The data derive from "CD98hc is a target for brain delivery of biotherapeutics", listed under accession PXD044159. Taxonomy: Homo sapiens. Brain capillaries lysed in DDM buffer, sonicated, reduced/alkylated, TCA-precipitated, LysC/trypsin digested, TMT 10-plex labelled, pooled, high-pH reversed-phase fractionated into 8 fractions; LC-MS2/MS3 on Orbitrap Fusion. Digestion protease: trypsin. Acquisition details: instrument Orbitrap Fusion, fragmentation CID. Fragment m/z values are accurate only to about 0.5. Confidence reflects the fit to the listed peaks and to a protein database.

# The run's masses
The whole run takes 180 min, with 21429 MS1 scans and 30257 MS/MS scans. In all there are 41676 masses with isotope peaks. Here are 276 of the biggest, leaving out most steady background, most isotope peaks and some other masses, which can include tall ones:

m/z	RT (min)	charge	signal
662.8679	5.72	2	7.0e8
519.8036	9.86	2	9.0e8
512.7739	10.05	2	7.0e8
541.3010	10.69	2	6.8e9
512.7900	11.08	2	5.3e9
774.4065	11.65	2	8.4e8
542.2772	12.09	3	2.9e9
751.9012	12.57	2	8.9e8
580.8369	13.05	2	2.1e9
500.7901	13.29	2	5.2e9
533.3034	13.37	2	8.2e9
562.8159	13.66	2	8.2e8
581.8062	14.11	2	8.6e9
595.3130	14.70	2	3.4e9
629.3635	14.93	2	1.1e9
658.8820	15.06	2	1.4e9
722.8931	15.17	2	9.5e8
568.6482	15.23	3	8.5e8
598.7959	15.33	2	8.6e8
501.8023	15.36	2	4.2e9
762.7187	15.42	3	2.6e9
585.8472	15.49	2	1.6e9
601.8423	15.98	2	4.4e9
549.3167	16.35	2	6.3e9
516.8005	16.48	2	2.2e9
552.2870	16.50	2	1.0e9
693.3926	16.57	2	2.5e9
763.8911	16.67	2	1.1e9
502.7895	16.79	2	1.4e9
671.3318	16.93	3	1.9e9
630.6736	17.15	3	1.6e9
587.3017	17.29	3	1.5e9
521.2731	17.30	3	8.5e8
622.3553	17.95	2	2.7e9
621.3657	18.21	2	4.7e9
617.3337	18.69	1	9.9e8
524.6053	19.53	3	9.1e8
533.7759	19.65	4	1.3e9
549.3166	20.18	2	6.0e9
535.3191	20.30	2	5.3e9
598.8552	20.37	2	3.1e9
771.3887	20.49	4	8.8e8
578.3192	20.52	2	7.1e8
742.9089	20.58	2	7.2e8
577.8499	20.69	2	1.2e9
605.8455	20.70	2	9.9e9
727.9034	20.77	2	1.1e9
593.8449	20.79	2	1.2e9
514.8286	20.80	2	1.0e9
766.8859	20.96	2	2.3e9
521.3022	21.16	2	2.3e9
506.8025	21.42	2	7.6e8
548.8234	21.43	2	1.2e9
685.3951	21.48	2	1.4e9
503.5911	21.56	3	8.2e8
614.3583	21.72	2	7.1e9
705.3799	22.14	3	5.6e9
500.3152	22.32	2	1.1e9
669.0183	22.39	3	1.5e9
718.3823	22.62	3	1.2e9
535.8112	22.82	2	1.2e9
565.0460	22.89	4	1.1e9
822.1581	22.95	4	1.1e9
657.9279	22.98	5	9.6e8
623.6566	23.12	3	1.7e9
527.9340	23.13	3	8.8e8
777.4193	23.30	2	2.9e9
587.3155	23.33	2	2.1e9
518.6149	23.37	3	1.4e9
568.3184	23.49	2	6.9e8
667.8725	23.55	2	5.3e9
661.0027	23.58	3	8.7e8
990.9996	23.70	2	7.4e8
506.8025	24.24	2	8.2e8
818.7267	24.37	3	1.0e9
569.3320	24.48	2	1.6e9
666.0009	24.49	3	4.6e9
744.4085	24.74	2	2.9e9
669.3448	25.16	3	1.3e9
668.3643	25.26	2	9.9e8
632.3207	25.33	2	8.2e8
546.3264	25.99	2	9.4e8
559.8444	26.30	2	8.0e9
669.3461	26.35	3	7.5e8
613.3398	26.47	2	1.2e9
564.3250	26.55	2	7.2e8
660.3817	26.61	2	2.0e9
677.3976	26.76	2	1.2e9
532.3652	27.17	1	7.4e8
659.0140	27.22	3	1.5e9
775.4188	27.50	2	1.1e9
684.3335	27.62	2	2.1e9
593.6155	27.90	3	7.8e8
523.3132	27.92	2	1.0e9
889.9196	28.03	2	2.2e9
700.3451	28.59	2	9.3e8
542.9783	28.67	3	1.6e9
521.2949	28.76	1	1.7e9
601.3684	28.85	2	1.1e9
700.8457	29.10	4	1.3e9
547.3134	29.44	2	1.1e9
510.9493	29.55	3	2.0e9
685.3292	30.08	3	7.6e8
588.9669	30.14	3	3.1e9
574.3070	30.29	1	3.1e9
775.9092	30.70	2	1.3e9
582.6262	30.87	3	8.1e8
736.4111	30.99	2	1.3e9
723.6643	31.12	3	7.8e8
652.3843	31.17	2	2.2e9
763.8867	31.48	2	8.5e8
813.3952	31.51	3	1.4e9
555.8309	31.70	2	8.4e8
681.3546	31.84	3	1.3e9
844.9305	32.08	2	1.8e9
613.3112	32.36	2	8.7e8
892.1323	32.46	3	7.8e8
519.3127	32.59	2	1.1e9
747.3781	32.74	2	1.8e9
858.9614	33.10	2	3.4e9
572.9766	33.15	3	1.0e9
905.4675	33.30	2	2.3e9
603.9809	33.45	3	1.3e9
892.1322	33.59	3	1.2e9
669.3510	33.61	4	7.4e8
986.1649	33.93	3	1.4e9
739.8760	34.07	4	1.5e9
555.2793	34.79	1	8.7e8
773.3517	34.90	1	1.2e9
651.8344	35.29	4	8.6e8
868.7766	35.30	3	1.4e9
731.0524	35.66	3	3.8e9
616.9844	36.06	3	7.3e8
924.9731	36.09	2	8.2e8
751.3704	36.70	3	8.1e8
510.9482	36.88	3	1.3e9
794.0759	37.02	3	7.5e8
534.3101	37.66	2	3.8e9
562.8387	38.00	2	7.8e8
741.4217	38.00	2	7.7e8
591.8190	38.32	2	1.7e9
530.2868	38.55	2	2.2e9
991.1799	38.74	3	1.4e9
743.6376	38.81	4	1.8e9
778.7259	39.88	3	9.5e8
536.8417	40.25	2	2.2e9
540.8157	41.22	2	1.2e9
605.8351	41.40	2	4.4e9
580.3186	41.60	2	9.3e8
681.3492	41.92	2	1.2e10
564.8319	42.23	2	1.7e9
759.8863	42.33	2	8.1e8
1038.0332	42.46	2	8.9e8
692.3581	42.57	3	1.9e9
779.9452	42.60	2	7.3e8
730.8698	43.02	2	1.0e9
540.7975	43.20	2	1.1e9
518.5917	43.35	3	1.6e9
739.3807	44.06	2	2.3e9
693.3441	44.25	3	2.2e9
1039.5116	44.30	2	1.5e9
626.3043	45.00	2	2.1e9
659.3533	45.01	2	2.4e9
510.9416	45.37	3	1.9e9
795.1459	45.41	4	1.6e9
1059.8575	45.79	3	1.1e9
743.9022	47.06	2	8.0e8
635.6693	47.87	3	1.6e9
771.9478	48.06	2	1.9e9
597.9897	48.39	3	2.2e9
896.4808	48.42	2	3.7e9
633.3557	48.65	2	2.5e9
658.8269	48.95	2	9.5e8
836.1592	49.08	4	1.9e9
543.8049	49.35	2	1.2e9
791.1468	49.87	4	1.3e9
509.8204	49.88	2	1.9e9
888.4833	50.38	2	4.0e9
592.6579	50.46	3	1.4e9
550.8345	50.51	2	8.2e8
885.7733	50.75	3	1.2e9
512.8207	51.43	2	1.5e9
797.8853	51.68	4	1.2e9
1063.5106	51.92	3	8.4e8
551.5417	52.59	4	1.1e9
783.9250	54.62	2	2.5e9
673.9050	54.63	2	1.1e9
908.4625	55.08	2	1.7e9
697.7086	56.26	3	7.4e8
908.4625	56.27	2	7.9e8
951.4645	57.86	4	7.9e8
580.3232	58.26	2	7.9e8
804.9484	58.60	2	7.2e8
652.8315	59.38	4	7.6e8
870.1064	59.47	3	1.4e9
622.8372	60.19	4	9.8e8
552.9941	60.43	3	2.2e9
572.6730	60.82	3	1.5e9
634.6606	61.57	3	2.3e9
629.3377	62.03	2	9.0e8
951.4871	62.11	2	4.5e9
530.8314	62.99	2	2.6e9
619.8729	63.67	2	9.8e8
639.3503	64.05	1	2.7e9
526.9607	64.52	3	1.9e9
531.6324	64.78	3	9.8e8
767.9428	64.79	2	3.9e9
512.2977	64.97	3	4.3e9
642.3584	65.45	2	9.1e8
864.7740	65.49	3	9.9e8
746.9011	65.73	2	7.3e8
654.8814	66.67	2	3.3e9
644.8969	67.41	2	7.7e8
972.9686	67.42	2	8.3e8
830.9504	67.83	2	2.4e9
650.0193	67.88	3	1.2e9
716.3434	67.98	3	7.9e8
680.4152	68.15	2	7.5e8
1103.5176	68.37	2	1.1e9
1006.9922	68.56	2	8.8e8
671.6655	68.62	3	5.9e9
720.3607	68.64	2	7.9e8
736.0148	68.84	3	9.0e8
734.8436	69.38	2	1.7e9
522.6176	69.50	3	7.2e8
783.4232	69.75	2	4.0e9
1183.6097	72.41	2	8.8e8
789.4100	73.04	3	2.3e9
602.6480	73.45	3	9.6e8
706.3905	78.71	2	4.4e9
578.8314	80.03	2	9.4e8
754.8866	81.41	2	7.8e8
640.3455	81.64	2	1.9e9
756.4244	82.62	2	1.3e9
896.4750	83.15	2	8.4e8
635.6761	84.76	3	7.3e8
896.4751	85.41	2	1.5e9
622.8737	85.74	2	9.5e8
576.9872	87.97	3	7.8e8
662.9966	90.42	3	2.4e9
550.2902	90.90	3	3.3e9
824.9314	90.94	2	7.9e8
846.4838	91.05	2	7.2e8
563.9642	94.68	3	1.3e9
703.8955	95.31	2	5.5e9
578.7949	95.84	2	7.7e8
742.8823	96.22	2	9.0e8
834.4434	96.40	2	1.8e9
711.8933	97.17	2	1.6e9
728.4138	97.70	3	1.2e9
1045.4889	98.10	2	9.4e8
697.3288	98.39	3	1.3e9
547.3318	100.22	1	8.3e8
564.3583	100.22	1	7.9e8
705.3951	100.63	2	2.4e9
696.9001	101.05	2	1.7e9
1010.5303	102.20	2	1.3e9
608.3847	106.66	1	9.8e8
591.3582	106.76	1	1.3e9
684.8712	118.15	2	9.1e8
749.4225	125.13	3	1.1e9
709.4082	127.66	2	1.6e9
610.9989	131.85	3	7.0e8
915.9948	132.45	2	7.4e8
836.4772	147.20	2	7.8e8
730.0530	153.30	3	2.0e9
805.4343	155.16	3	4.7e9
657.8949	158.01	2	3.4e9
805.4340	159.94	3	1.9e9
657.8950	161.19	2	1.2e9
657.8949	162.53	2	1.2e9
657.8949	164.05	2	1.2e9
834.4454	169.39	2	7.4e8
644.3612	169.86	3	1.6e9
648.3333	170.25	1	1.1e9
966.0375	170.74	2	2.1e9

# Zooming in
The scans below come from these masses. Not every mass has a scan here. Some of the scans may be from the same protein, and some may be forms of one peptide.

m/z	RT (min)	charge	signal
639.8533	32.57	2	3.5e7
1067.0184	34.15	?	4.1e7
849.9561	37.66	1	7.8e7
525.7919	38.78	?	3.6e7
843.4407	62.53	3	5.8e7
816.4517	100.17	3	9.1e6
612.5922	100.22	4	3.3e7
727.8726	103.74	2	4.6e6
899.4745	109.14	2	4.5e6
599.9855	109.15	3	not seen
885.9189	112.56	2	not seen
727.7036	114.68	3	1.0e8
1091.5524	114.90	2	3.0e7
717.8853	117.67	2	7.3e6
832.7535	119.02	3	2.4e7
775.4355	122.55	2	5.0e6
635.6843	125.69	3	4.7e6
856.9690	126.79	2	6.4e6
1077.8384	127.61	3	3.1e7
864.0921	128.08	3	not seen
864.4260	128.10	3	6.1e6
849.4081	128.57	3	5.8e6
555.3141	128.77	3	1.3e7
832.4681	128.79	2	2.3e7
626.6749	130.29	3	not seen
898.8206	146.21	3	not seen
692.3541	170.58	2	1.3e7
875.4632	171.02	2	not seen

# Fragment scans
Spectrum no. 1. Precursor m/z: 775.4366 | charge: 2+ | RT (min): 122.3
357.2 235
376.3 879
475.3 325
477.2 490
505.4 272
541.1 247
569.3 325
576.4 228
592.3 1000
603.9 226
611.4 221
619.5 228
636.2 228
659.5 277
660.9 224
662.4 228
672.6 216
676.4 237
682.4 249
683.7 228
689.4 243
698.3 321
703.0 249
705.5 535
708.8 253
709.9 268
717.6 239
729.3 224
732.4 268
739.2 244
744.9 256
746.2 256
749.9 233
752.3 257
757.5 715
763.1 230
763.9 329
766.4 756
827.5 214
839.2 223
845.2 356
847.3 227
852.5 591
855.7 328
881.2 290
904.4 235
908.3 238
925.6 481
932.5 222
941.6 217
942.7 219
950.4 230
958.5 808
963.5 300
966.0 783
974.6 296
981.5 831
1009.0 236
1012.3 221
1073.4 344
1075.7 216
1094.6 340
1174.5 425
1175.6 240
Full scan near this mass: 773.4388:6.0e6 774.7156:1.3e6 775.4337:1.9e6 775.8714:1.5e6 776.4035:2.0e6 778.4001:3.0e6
Labelled peaks:
376.3 → y1
477.2 → y2
569.3 → b5
592.3 → y3
698.3 → b6
705.5 → y4
766.4 → prec-H2O++
827.5 → b7-H2O
852.5 → y5
958.5 → b8
981.5 → y6
1073.4 → b9
1094.6 → y7
1174.5 → b10
1175.6 → b10 M+1
What it could be:
* VLDQIEFLDTK(tmt), 99%
From: Antiviral innate immune response effector IFIT1 (IFIT1, P09914)

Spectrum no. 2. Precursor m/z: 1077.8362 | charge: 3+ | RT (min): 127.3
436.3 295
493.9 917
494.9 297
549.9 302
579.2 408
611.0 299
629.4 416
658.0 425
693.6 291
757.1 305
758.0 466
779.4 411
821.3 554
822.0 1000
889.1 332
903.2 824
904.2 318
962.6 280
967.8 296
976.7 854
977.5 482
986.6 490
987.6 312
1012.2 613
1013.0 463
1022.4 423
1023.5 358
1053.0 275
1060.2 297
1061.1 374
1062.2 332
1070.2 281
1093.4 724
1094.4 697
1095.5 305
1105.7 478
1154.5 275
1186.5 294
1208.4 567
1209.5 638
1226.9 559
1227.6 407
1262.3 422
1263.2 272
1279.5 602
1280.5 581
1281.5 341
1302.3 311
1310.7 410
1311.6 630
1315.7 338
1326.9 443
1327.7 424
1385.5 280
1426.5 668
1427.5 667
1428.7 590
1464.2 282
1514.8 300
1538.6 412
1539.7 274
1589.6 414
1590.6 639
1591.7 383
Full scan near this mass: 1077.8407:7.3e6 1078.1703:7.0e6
Labelled peaks:
436.3 → b5++
493.9 → b6++
579.2 → y4
629.4 → b3
658.0 → b9++
693.6 → b10++
758.0 → b11++
779.4 → y6
822.0 → b12++
967.8 → b14-H2O++
986.6 → b6
987.6 → b6 M+1
1022.4 → y8
1070.2 → b16++
1093.4 → y9
1105.7 → b17++
1186.5 → b8
1208.4 → y10
1226.9 → b19++
1279.5 → y11
1280.5 → y11 M+1
1302.3 → y22++
1426.5 → y12
1427.5 → y12 M+1
1589.6 → y13
What it could be:
* (tmt)-RQDLEDSLQAQ(deam)QYFADANEAESWMR, 40%
* (tmt)-RQDLEDSLQ(deam)AQQYFADANEAESWMR, 25%
* (tmt)-RQDLEDSLQAQQYFADANEAESWMR isolated at M+1, 15%
* (tmt)-RQDLEDSLQAQQ(deam)YFADANEAESWMR, 15%
From: Spectrin alpha chain, non-erythrocytic 1 (SPTAN1, Q13813)

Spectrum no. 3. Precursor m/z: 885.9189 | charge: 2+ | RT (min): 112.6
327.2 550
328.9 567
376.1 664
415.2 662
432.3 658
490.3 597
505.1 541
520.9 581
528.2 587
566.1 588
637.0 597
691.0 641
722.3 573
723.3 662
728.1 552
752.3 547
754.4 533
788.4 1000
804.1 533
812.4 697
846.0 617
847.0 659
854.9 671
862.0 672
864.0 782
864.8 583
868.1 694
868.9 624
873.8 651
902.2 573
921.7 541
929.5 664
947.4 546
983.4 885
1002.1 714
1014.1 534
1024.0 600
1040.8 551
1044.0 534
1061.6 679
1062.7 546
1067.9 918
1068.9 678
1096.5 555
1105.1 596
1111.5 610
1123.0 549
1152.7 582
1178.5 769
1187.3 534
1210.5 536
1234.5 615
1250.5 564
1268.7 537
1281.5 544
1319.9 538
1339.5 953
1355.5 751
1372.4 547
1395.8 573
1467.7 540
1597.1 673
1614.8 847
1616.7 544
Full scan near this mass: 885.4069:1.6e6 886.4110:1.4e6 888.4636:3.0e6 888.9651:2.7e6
Labelled peaks:
432.3 → y4
723.3 → b4
788.4 → y8
983.4 → b6
1111.5 → b8
1210.5 → b9
1268.7 → y12
1339.5 → b10
1355.5 → y13
1467.7 → b12
What it could be:
* (tmt)-WSGYMEGAVEAGER, 99%
From: Amine oxidase [flavin-containing] A (MAOA, P21397) (or a close relative)

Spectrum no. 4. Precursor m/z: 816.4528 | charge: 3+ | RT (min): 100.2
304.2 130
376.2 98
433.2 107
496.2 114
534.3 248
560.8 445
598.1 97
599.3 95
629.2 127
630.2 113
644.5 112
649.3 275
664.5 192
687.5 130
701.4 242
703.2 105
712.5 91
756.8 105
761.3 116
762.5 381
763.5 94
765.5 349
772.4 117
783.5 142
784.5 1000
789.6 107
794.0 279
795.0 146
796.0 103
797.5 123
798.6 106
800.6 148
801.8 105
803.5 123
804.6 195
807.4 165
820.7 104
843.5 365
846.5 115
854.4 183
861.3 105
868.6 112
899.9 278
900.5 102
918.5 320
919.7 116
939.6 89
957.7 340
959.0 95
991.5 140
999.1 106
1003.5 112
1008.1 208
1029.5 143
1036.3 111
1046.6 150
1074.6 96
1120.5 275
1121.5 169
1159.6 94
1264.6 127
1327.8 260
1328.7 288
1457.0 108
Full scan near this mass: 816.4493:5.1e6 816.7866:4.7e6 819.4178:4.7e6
Labelled peaks:
376.2 → y1
433.2 → y2
496.2 → b9++
534.3 → y3
560.8 → b10++
649.3 → y4
664.5 → y11++
701.4 → b13++
712.5 → b6
762.5 → y5
763.5 → y5 M+1
765.5 → b14++
783.5 → b7
794.0 → b15++
797.5 → y13++
843.5 → b16++
854.4 → b8
868.6 → y15++
899.9 → b17++
918.5 → y7
957.7 → b18++
991.5 → b9
999.1 → b19-H2O++
1008.1 → b19++
1029.5 → y8-NH3
1046.6 → y8
1120.5 → b10
1121.5 → b10 M+1
1159.6 → y9
1327.8 → y11
What it could be:
* RLEAELAAHEPAIQGVLDTGK(tmt), 99%
From: Spectrin alpha chain, non-erythrocytic 1 (SPTAN1, Q13813)

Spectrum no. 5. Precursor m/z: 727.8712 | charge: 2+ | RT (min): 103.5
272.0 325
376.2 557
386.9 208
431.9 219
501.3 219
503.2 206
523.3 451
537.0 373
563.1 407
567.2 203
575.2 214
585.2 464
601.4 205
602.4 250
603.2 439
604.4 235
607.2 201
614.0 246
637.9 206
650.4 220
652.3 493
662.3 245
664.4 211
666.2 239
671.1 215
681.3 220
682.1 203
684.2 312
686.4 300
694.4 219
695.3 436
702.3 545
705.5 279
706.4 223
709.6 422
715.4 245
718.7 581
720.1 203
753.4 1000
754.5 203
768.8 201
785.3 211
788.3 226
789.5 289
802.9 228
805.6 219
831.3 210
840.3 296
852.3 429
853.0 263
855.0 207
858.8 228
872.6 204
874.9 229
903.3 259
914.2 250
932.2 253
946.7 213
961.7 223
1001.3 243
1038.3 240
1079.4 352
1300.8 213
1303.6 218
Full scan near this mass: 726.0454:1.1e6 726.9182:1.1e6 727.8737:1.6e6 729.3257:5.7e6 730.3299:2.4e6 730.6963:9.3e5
Labelled peaks:
376.2 → y1
523.3 → y2
563.1 → y7++
575.2 → a5
585.2 → b5-H2O
603.2 → b5
614.0 → y8++
652.3 → y3
702.3 → b6
718.7 → prec-H2O++
753.4 → y4
754.5 → y4 M+1
785.3 → b7-H2O
852.3 → y5
1079.4 → b9
What it could be:
* DLTSWVTEM(ox)K(tmt), 99%
From: Spectrin alpha chain, non-erythrocytic 1 (SPTAN1, Q13813)

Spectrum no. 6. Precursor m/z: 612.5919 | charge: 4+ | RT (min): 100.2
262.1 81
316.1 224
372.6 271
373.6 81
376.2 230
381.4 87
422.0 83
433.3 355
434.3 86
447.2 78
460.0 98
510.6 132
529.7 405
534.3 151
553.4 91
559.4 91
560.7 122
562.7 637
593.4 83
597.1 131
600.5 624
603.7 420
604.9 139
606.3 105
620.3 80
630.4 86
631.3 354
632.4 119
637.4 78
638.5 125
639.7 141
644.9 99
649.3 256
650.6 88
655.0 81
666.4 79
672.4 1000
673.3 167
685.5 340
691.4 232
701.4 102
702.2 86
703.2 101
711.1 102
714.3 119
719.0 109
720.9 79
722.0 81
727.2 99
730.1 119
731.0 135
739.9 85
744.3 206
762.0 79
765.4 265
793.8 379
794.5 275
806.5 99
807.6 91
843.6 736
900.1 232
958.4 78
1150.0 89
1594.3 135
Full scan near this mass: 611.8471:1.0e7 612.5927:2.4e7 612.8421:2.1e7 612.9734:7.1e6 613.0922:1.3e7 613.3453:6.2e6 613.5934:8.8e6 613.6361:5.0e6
The same neutral mass as scan 4, in a different charge state and at about the same time. Recurring here: that scan's b13++, b15++, b16++, b17++, y1, y2, y3 and y4.
Labelled peaks:
376.2 → y1
433.3 → y2
434.3 → y2 M+1
460.0 → y7++
529.7 → b15+++
534.3 → y3
560.7 → b10++
562.7 → b16+++
600.5 → b17+++ or b11-H2O++
631.3 → y4-H2O
632.4 → y4-H2O M+1
644.9 → b12++
649.3 → y4
666.4 → b19-H2O+++
672.4 → b19+++
691.4 → b20+++
701.4 → b13++
765.4 → b14++ or b7-H2O
793.8 → b15++
843.6 → b16++
900.1 → b17++
What it could be:
* RLEAELAAHEPAIQGVLDTGK(tmt), 99%
From: Spectrin alpha chain, non-erythrocytic 1 (SPTAN1, Q13813)

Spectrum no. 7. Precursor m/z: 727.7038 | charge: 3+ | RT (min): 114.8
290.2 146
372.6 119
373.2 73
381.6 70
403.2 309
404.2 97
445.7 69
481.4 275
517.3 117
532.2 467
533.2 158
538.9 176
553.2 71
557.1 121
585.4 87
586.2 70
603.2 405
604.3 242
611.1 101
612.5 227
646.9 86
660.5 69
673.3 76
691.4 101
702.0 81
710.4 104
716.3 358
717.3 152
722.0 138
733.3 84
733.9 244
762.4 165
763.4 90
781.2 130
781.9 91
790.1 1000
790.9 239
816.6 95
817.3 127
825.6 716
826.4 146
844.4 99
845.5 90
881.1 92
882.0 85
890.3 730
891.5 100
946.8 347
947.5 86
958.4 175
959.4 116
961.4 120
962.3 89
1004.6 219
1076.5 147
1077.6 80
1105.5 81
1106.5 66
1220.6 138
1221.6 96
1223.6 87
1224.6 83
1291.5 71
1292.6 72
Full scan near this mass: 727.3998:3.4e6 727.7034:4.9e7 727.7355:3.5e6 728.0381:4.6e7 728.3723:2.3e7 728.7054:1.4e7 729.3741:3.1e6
Labelled peaks:
290.2 → y2
381.6 → b6++
403.2 → y3
445.7 → b7++
517.3 → b3
532.2 → y4
533.2 → y4 M+1
538.9 → b9++
553.2 → y9++
603.2 → y5
611.1 → y10++
612.5 → b10++
660.5 → b11-H2O++
673.3 → b5-H2O
691.4 → b5
710.4 → y12++
716.3 → y6
717.3 → y6 M+1
733.3 → b12++
762.4 → b6
763.4 → b6 M+1
790.1 → b13++
825.6 → b14++
844.4 → y7
890.3 → b7 or b15++
946.8 → b16++
958.4 → y8
959.4 → y8 M+1
961.4 → b8
962.3 → b8 M+1
1076.5 → b9
1077.6 → b9 M+1
1105.5 → y9
1106.5 → y9 M+1
1220.6 → y10
1221.6 → y10 M+1
1223.6 → b10
1224.6 → b10 M+1
1291.5 → y11
1292.6 → y11 M+1
What it could be:
* (tmt)-SSLSSAQADFNQLAELDR, 99%
From: Spectrin alpha chain, non-erythrocytic 1 (SPTAN1, Q13813)

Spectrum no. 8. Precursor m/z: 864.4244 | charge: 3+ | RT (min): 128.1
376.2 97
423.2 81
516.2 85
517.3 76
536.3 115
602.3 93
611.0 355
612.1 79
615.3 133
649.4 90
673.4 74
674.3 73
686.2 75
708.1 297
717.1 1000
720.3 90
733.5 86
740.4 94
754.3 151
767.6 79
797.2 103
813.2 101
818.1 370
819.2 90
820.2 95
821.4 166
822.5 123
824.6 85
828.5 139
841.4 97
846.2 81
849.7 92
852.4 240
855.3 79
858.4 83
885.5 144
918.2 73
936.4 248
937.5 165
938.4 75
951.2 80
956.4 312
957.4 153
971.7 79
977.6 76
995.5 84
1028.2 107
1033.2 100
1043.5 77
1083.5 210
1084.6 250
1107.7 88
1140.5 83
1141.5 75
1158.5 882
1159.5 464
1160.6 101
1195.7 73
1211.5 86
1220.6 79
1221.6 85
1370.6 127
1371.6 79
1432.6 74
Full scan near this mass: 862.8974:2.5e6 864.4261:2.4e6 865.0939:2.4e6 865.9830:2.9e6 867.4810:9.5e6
Labelled peaks:
423.2 → y3
536.3 → y4
611.0 → y10++
615.3 → b4
649.4 → y5
717.1 → y12++
720.3 → y6
754.3 → b12++
818.1 → y14++
821.4 → y7
841.4 → b6
858.4 → prec-H2O+++
885.5 → b14++
936.4 → y8
937.5 → y8 M+1
956.4 → b7
957.4 → b7 M+1
971.7 → b16++
1028.2 → b17++
1043.5 → b8
1083.5 → y9
1084.6 → b18++
1140.5 → b9-H2O
1141.5 → b9-H2O M+1
1158.5 → b9
1159.5 → b9 M+1
1220.6 → y10
1370.6 → b11
1371.6 → b11 M+1
1432.6 → y12
What it could be:
* (tmt)-GLNTPEDSDPDHFDTAILFTR isolated at M+1, 99%
From: A disintegrin and metalloproteinase with thrombospondin motifs 4 (ADAMTS4, O75173)

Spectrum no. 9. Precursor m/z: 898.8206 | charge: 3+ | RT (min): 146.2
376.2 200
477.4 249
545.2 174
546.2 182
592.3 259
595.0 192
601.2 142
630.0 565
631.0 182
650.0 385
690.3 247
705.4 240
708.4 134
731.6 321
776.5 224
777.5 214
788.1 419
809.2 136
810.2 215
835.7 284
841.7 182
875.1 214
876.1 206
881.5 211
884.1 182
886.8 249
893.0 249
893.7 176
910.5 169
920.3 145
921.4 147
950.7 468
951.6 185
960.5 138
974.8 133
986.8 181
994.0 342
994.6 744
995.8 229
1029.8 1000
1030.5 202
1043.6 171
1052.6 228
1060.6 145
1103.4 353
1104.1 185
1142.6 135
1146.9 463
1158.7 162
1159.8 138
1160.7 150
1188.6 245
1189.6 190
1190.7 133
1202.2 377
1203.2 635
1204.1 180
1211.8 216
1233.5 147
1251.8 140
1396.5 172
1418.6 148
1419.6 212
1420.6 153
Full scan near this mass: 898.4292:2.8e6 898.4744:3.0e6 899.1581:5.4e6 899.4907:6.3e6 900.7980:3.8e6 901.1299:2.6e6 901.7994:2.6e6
Labelled peaks:
376.2 → y1
477.4 → y2
592.3 → y3
650.0 → y10++
705.4 → y4
708.4 → b7
731.6 → y11++
776.5 → y5
788.1 → y12++
841.7 → y21+++
875.1 → b16++
910.5 → b9 or b17++
950.7 → y15++
994.0 → y16++
1029.8 → y17++
1103.4 → y18++
1142.6 → y9
1146.9 → y19++
1202.2 → y20-H2O++
1233.5 → b12
1396.5 → b13
What it could be:
* TATESFASDPILYRPVAVALDTK(tmt), 99%
From: Pyruvate kinase PKM (PKM, P14618)

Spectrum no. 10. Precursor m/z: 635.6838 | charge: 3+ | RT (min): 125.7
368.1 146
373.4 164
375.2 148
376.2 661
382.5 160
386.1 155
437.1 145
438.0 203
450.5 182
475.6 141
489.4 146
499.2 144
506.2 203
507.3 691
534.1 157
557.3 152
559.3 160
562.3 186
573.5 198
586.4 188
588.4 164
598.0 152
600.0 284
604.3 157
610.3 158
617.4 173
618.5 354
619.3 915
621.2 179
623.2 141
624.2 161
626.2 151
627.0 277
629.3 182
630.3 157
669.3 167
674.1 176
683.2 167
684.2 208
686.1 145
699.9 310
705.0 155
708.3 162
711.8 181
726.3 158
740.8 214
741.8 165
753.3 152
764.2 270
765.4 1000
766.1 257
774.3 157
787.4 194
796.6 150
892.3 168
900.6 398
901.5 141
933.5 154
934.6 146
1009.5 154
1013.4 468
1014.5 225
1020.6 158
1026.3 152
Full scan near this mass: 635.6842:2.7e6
Labelled peaks:
376.2 → y1
507.3 → y2
588.4 → y8++
699.9 → b10++
764.2 → y4
765.4 → b11++
787.4 → b5
892.3 → y5
900.6 → b6
901.5 → b6 M+1
1013.4 → b7
1014.5 → b7 M+1
What it could be:
* (tmt)-EELEGLIQEQMK(tmt), 99%
From: Beta-adducin (ADD2, P35612)

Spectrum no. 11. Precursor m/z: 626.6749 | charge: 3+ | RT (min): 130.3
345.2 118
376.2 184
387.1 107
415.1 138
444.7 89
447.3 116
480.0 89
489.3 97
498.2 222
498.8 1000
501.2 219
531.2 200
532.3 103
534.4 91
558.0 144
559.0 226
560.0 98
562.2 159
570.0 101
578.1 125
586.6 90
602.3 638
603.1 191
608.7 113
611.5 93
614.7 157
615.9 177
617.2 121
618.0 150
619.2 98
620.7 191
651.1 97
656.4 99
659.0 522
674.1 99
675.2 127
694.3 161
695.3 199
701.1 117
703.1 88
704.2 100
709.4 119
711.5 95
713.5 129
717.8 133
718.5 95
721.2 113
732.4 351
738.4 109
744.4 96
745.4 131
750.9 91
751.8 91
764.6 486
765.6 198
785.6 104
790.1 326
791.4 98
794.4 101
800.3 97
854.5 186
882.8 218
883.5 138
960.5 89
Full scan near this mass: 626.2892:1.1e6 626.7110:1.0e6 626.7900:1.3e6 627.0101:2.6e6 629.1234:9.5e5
Labelled peaks:
376.2 → y1
415.1 → b4
559.0 → y7++
562.2 → b5
602.3 → y8++
659.0 → y9++
675.2 → b6
732.4 → y10++
751.8 → b13++
790.1 → y11++
854.5 → y12++
What it could be:
* IGEDFISDLDQLRK(tmt), 99%
From: Glycogen phosphorylase, muscle form (PYGM, P11217)

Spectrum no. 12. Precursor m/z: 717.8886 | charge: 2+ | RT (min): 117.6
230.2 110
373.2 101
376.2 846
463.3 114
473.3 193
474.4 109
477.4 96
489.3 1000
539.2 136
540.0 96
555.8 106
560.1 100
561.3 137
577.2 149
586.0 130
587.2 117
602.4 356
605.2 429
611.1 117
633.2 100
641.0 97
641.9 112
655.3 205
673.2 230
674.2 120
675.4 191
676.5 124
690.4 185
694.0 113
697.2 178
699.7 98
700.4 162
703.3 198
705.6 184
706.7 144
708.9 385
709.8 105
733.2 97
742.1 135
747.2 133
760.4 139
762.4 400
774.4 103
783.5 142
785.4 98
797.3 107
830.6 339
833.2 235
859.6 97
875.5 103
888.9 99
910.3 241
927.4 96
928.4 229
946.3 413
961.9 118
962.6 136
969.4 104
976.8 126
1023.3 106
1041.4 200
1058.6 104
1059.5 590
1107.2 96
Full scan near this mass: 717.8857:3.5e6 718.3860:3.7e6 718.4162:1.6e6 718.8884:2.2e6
Labelled peaks:
376.2 → y1
489.3 → y2
560.1 → b5
655.3 → b6-H2O
673.2 → b6
674.2 → b6 M+1
675.4 → y3
708.9 → prec-H2O++
760.4 → b7
762.4 → y4
875.5 → y5
928.4 → b8-H2O
946.3 → b8
1041.4 → b9-H2O
1059.5 → b9
What it could be:
* DVDETISWIK(tmt), 99%
From: Spectrin alpha chain, non-erythrocytic 1 (SPTAN1, Q13813)

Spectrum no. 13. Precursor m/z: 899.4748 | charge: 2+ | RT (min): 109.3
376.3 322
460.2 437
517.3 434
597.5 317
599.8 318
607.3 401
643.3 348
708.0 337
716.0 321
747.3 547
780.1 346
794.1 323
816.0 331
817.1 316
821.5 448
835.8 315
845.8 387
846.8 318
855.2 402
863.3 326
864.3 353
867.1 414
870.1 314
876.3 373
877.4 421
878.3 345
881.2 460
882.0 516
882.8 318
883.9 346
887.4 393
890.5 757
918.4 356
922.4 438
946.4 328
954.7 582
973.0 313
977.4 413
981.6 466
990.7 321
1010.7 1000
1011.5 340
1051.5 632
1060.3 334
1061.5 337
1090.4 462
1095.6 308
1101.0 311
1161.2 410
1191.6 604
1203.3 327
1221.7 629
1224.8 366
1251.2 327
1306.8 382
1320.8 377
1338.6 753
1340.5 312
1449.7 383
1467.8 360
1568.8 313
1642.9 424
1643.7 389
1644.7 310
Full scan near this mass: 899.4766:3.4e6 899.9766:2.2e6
Labelled peaks:
460.2 → b2
607.3 → b3
747.3 → y7
821.5 → b5
876.3 → y8
890.5 → prec-H2O++
922.4 → b6
977.4 → y9
1051.5 → b7
1090.4 → y10
1191.6 → y11
1221.7 → b9
1320.8 → b10
1338.6 → y12
1449.7 → b11
1467.8 → y13
What it could be:
* (tmt)-TEFTLTEAVVESSR, 99%
From: Telomeric repeat-binding factor 2 (TERF2, Q15554)

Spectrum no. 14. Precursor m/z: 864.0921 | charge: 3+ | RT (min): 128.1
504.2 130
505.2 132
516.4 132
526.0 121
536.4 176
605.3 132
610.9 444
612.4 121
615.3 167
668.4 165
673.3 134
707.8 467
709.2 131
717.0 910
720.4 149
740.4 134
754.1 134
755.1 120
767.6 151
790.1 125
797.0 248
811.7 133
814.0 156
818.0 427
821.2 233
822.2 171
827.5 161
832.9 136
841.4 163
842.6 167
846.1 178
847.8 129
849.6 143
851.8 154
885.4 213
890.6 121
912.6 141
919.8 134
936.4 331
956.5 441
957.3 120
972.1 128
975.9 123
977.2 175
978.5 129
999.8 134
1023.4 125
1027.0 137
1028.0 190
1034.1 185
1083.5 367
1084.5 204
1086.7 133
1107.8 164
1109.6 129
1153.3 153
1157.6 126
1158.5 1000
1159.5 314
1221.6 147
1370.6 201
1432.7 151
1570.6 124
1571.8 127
Labelled peaks:
536.4 → y4
610.9 → y10++
615.3 → b4
668.4 → y11++
707.8 → y12-H2O++
717.0 → y12++
720.4 → y6
818.0 → y14++
841.4 → b6
885.4 → b14++
936.4 → y8
956.5 → b7
957.3 → b7 M+1
1028.0 → b17++
1083.5 → y9
1158.5 → b9
1159.5 → b9 M+1
1370.6 → b11
1432.7 → y12
What it could be:
* (tmt)-GLNTPEDSDPDHFDTAILFTR, 99%
From: A disintegrin and metalloproteinase with thrombospondin motifs 4 (ADAMTS4, O75173)

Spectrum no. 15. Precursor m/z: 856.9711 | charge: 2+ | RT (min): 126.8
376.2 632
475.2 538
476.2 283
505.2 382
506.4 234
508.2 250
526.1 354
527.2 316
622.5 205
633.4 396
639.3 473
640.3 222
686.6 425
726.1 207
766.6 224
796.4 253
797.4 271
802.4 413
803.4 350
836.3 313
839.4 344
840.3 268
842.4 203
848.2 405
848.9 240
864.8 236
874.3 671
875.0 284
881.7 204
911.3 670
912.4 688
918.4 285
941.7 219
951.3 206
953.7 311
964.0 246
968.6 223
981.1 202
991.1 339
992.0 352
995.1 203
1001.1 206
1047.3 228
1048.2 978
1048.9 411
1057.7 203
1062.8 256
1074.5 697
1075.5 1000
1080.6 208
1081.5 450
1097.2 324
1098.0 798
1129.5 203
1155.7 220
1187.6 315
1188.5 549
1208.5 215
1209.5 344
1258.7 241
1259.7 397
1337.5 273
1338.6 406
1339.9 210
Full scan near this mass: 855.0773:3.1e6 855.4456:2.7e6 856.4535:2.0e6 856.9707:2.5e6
Labelled peaks:
376.2 → y1
505.2 → y2
508.2 → b5-H2O
526.1 → b5
633.4 → y3
639.3 → b6
640.3 → b6 M+1
686.6 → y9++
796.4 → y4
802.4 → b7
848.2 → prec-H2O++
911.3 → y5
1074.5 → y6
1080.6 → b9
1187.6 → y7
1208.5 → b10
1258.7 → y8
1337.5 → b11
What it could be:
* ELVLALYDYQEK(tmt), 99%
From: Spectrin alpha chain, non-erythrocytic 1 (SPTAN1, Q13813)

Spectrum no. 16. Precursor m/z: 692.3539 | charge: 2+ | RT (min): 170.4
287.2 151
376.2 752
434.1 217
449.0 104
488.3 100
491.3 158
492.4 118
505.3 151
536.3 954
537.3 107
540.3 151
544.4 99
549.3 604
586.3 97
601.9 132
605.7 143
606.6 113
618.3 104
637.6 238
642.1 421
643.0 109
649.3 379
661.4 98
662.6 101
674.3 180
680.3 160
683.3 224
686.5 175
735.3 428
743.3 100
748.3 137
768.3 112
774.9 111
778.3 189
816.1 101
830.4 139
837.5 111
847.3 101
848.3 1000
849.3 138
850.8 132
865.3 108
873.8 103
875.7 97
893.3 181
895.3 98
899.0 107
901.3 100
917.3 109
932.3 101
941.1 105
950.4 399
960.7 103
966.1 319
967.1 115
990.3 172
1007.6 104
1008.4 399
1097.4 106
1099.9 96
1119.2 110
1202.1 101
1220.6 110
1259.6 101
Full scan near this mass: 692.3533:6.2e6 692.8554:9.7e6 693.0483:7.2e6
Labelled peaks:
376.2 → y1
491.3 → y2
549.3 → b3
649.3 → y4
683.3 → prec-H2O++
735.3 → b5
778.3 → y5
893.3 → b7
990.3 → b8-H2O
1008.4 → b8
What it could be:
* (tmt)-MMGGESADK(tmt), 70%
* other, 30%
From: CXXC-type zinc finger protein 5 (CXXC5, Q7LFL8), if the peptide is right

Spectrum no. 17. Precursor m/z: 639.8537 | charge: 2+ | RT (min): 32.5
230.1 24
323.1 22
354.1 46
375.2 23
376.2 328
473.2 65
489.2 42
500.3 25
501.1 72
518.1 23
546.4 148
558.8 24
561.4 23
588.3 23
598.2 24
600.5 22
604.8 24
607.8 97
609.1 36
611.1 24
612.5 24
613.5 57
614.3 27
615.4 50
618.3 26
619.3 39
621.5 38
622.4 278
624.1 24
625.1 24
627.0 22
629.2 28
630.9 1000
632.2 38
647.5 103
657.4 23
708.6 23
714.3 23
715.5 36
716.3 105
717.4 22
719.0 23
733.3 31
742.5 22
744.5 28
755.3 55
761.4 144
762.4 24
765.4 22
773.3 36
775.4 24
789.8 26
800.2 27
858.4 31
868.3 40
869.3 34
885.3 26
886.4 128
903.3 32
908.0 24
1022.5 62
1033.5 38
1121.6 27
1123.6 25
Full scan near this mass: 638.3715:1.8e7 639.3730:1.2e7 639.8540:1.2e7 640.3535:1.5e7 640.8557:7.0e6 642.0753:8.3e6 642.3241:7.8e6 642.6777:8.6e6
Labelled peaks:
354.1 → b3-NH3
376.2 → y1
501.1 → b4-NH3
518.1 → b4
546.4 → y3
630.9 → prec-H2O++
632.2 → b5
647.5 → y4
716.3 → b6-NH3
717.4 → b6-NH3 M+1
733.3 → b6
744.5 → y5-NH3
761.4 → y5
773.3 → b7-NH3
885.3 → b8-H2O
886.4 → b8-NH3
903.3 → b8
1022.5 → y7
What it could be:
* QQNFNTGIK(tmt), 99%
From: Spectrin alpha chain, non-erythrocytic 1 (SPTAN1, Q13813)

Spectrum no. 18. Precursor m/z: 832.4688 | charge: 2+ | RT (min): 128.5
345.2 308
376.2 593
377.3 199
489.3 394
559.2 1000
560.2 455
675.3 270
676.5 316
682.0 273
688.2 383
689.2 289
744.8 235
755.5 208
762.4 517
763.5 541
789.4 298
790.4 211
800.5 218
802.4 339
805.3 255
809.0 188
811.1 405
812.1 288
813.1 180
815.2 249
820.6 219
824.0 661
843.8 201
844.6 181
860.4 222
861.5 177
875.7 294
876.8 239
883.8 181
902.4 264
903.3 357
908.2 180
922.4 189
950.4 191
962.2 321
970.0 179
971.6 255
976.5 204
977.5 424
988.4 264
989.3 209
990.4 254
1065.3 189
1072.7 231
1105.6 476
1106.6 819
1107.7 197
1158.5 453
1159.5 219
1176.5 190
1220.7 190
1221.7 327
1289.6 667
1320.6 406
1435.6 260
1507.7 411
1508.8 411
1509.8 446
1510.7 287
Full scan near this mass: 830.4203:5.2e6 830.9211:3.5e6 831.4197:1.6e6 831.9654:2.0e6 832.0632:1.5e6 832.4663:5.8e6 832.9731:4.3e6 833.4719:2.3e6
Against scan 12, the neutral mass is about 229.16 Da heavier. Recurring here: scan 12's y1, y2, y3 and y4. Shifted by that mass: scan 12's b5 to 789.4, b6 to 902.4.
Labelled peaks:
345.2 → b1
376.2 → y1
377.3 → y1 M+1
489.3 → y2
559.2 → b3
560.2 → b3 M+1
675.3 → y3
688.2 → b4
762.4 → y4
789.4 → b5
902.4 → b6
976.5 → y6
1105.6 → y7
1220.7 → y8
What it could be:
* (tmt)-DVDETISWIK(tmt), 99%
From: Spectrin alpha chain, non-erythrocytic 1 (SPTAN1, Q13813)

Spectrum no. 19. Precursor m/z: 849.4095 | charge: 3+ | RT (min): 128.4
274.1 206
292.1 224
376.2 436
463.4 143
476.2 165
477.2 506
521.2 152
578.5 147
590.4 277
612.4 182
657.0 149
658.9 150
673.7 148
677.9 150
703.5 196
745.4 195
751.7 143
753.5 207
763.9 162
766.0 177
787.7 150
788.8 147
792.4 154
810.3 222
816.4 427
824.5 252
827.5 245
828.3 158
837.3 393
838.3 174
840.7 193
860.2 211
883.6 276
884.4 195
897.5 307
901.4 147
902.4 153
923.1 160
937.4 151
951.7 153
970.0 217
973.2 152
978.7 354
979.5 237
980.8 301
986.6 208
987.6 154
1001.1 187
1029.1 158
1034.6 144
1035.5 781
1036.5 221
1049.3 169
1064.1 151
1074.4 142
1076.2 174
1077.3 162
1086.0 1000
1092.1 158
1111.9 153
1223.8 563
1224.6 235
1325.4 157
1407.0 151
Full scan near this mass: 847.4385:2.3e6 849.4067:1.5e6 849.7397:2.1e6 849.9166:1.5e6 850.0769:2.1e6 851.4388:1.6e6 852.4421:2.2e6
Labelled peaks:
376.2 → y1
477.2 → y2
590.4 → y3
753.5 → y4
824.5 → y5
860.2 → b8
897.5 → b16++
901.4 → y13++
970.0 → b17-H2O++
978.7 → b17++
1001.1 → y15++
1035.5 → b18++
1086.0 → b19++
What it could be:
* NISC(cam)AAQDPEDLC(cam)TFAYITK(tmt), 99%
From: Ankyrin repeat and SAM domain-containing protein 1A (ANKS1A, Q92625)

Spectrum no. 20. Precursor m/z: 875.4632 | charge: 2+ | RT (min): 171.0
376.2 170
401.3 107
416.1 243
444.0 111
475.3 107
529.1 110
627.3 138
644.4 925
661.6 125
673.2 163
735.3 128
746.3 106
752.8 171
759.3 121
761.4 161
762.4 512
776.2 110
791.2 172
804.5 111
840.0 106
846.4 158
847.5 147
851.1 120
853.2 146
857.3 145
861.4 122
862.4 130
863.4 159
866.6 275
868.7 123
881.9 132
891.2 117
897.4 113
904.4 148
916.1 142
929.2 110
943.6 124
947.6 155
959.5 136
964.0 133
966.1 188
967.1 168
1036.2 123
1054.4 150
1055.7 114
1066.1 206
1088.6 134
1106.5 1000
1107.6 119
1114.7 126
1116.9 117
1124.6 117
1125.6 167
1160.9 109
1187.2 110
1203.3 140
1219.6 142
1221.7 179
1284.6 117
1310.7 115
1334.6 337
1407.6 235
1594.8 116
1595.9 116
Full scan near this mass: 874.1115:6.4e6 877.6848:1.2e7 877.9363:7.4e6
Labelled peaks:
416.1 → y3
529.1 → b3
644.4 → y5 or b4
759.3 → y6
791.2 → b5
846.4 → y7
866.6 → prec-H2O++
904.4 → b6
959.5 → y8
1088.6 → b8-H2O or y9-H2O
1106.5 → y9
1107.6 → y9 M+1
1219.6 → b9
1221.7 → y10
1334.6 → b10
1407.6 → y12
What it could be:
* (tmt)-IGEDFISDLDQLR, 99%
From: Glycogen phosphorylase, muscle form (PYGM, P11217)

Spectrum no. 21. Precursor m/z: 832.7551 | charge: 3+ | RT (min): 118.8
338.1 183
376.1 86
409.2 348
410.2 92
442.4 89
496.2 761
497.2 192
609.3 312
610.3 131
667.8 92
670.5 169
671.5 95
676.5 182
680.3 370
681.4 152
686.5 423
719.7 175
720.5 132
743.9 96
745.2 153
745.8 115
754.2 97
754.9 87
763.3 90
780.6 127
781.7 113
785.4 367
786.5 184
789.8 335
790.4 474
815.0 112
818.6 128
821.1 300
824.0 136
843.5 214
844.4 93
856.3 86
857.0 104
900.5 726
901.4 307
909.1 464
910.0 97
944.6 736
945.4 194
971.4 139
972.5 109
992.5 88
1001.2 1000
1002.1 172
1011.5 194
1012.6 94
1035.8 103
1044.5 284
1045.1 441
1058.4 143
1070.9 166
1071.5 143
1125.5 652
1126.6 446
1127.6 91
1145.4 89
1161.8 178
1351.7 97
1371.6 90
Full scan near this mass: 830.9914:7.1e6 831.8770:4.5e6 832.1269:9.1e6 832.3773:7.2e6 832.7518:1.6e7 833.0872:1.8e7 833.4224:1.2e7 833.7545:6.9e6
Labelled peaks:
338.1 → y2
409.2 → y3
410.2 → y3 M+1
442.4 → b2
496.2 → y4
497.2 → y4 M+1
609.3 → y5
610.3 → y5 M+1
670.5 → b4
671.5 → b4 M+1
676.5 → b10++
680.3 → y6
681.4 → y6 M+1
686.5 → y13++
719.7 → b11++
763.3 → b12++
785.4 → b5
786.5 → b5 M+1
789.8 → b13-H2O++
818.6 → b14-H2O++
843.5 → y7
844.4 → y7 M+1
856.3 → y16++
900.5 → y8
901.4 → y8 M+1
909.1 → b15++
944.6 → b16++
971.4 → y9
972.5 → y9 M+1
1001.2 → b17++
1011.5 → b7
1012.6 → b7 M+1
1044.5 → b18++
1058.4 → y10
1125.5 → b8
1126.6 → b8 M+1
1161.8 → b20++
1351.7 → b10
1371.6 → y13
What it could be:
* (tmt)-VLEVDPENPESSAGYAISAYR, 99%
From: Antiviral innate immune response effector IFIT1 (IFIT1, P09914)

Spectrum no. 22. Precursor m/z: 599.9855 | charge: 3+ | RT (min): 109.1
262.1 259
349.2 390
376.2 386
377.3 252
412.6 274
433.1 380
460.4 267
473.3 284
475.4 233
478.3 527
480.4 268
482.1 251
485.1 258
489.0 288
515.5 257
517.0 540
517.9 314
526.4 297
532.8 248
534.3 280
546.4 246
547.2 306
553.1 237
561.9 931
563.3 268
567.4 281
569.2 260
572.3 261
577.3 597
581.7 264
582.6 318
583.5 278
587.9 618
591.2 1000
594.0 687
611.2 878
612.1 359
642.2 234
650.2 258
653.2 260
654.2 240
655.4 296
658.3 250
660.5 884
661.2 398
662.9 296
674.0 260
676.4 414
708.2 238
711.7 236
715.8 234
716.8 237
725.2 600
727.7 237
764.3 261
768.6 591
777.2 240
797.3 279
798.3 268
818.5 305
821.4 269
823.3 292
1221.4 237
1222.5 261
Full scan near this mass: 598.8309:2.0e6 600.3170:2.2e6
Labelled peaks:
262.1 → y2
349.2 → y3
460.4 → b2
478.3 → y4
526.4 → b7++
561.9 → b8++
577.3 → y5
594.0 → prec-H2O+++
611.2 → b9++
658.3 → y6-H2O
661.2 → b10++
676.4 → y6
708.2 → b4
725.2 → b11++
821.4 → b5
What it could be:
* (tmt)-TEFTLTEAVVESSR, 99%
From: Telomeric repeat-binding factor 2 (TERF2, Q15554)

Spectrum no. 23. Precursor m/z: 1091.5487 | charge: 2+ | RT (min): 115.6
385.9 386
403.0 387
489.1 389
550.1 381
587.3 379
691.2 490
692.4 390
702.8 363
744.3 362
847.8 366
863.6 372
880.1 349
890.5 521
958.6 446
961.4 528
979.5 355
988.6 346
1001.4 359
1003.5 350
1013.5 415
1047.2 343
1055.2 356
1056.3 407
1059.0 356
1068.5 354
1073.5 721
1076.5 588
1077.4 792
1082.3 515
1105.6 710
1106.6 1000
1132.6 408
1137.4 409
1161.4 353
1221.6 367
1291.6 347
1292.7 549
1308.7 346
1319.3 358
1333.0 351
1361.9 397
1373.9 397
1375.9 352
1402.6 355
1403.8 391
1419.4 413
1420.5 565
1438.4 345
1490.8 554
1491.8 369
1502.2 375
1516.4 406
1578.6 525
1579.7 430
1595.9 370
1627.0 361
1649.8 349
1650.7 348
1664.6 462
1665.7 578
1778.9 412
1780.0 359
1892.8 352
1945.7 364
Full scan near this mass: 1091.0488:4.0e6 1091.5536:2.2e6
Labelled peaks:
403.0 → y3
489.1 → a3
691.2 → b5
744.3 → b6-H2O
890.5 → b7
958.6 → y8
961.4 → b8
1076.5 → b9
1082.3 → prec-H2O++
1105.6 → y9
1291.6 → y11
1419.4 → y12
1490.8 → y13
1491.8 → y13 M+1
1578.6 → b13
1579.7 → b13 M+1
1649.8 → b14
1650.7 → b14 M+1
1664.6 → y15
1665.7 → y15 M+1
1778.9 → b15
1780.0 → b15 M+1
What it could be:
* (tmt)-SSLSSAQADFNQLAELDR isolated at M+1, 60%
* (tmt)-SSLSSAQADFNQ(deam)LAELDR, 15%
* (tmt)-SSLSSAQADFN(deam)QLAELDR, 5%
* other, 20%
From: Spectrin alpha chain, non-erythrocytic 1 (SPTAN1, Q13813)

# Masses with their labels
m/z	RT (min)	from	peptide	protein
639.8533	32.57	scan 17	QQNFNTGIK(tmt)	SPTAN1
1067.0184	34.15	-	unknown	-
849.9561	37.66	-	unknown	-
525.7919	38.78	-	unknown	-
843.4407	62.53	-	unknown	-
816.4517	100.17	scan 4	RLEAELAAHEPAIQGVLDTGK(tmt)	SPTAN1
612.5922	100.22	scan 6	RLEAELAAHEPAIQGVLDTGK(tmt)	SPTAN1
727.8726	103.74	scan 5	DLTSWVTEM(ox)K(tmt)	SPTAN1
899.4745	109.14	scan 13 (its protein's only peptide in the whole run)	(tmt)-TEFTLTEAVVESSR	TERF2 (rests on one peptide)
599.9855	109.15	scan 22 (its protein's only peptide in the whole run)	(tmt)-TEFTLTEAVVESSR	TERF2 (rests on one peptide)
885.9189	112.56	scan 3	(tmt)-WSGYMEGAVEAGER	MAOA (or a close relative)
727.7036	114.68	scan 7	(tmt)-SSLSSAQADFNQLAELDR	SPTAN1
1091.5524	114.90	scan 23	(tmt)-SSLSSAQADFNQLAELDR isolated at M+1 (modification uncertain)	SPTAN1
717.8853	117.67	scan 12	DVDETISWIK(tmt)	SPTAN1
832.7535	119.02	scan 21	(tmt)-VLEVDPENPESSAGYAISAYR	IFIT1
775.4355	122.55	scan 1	VLDQIEFLDTK(tmt)	IFIT1
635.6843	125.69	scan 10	(tmt)-EELEGLIQEQMK(tmt)	ADD2
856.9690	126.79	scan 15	ELVLALYDYQEK(tmt)	SPTAN1
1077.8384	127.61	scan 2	(tmt)-RQDLEDSLQAQ(deam)QYFADANEAESWMR (modification uncertain)	SPTAN1
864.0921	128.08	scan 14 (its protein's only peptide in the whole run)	(tmt)-GLNTPEDSDPDHFDTAILFTR	ADAMTS4 (rests on one peptide)
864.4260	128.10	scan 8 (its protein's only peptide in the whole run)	(tmt)-GLNTPEDSDPDHFDTAILFTR isolated at M+1	ADAMTS4 (rests on one peptide)
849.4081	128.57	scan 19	NISC(cam)AAQDPEDLC(cam)TFAYITK(tmt)	ANKS1A
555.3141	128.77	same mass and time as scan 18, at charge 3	(tmt)-DVDETISWIK(tmt)	SPTAN1
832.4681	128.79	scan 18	(tmt)-DVDETISWIK(tmt)	SPTAN1
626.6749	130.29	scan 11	IGEDFISDLDQLRK(tmt)	PYGM
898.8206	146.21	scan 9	TATESFASDPILYRPVAVALDTK(tmt)	PKM
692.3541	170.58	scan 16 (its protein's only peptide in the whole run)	(tmt)-MMGGESADK(tmt) (uncertain)	CXXC5, if the peptide is right (rests on one peptide)
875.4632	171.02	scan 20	(tmt)-IGEDFISDLDQLR	PYGM

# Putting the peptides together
- Scans 1 and 21: 2 peptides of Antiviral innate immune response effector IFIT1 (IFIT1, P09914). These scans cover residues 39-49 and 167-187 of its 478 residues.
- Scans 2, 4, 5, 6, 7, 12, 15, 17, 18 and 23: 7 peptides of Spectrin alpha chain, non-erythrocytic 1 (SPTAN1, Q13813). These scans cover residues 263-272, 372-381, 883-907, 970-981, 1660-1668, 1808-1828 and 2138-2155 of its 2472 residues.
- Scans 11 and 20: 2 peptides of Glycogen phosphorylase, muscle form (PYGM, P11217). These scans cover residues 508-521 of its 842 residues.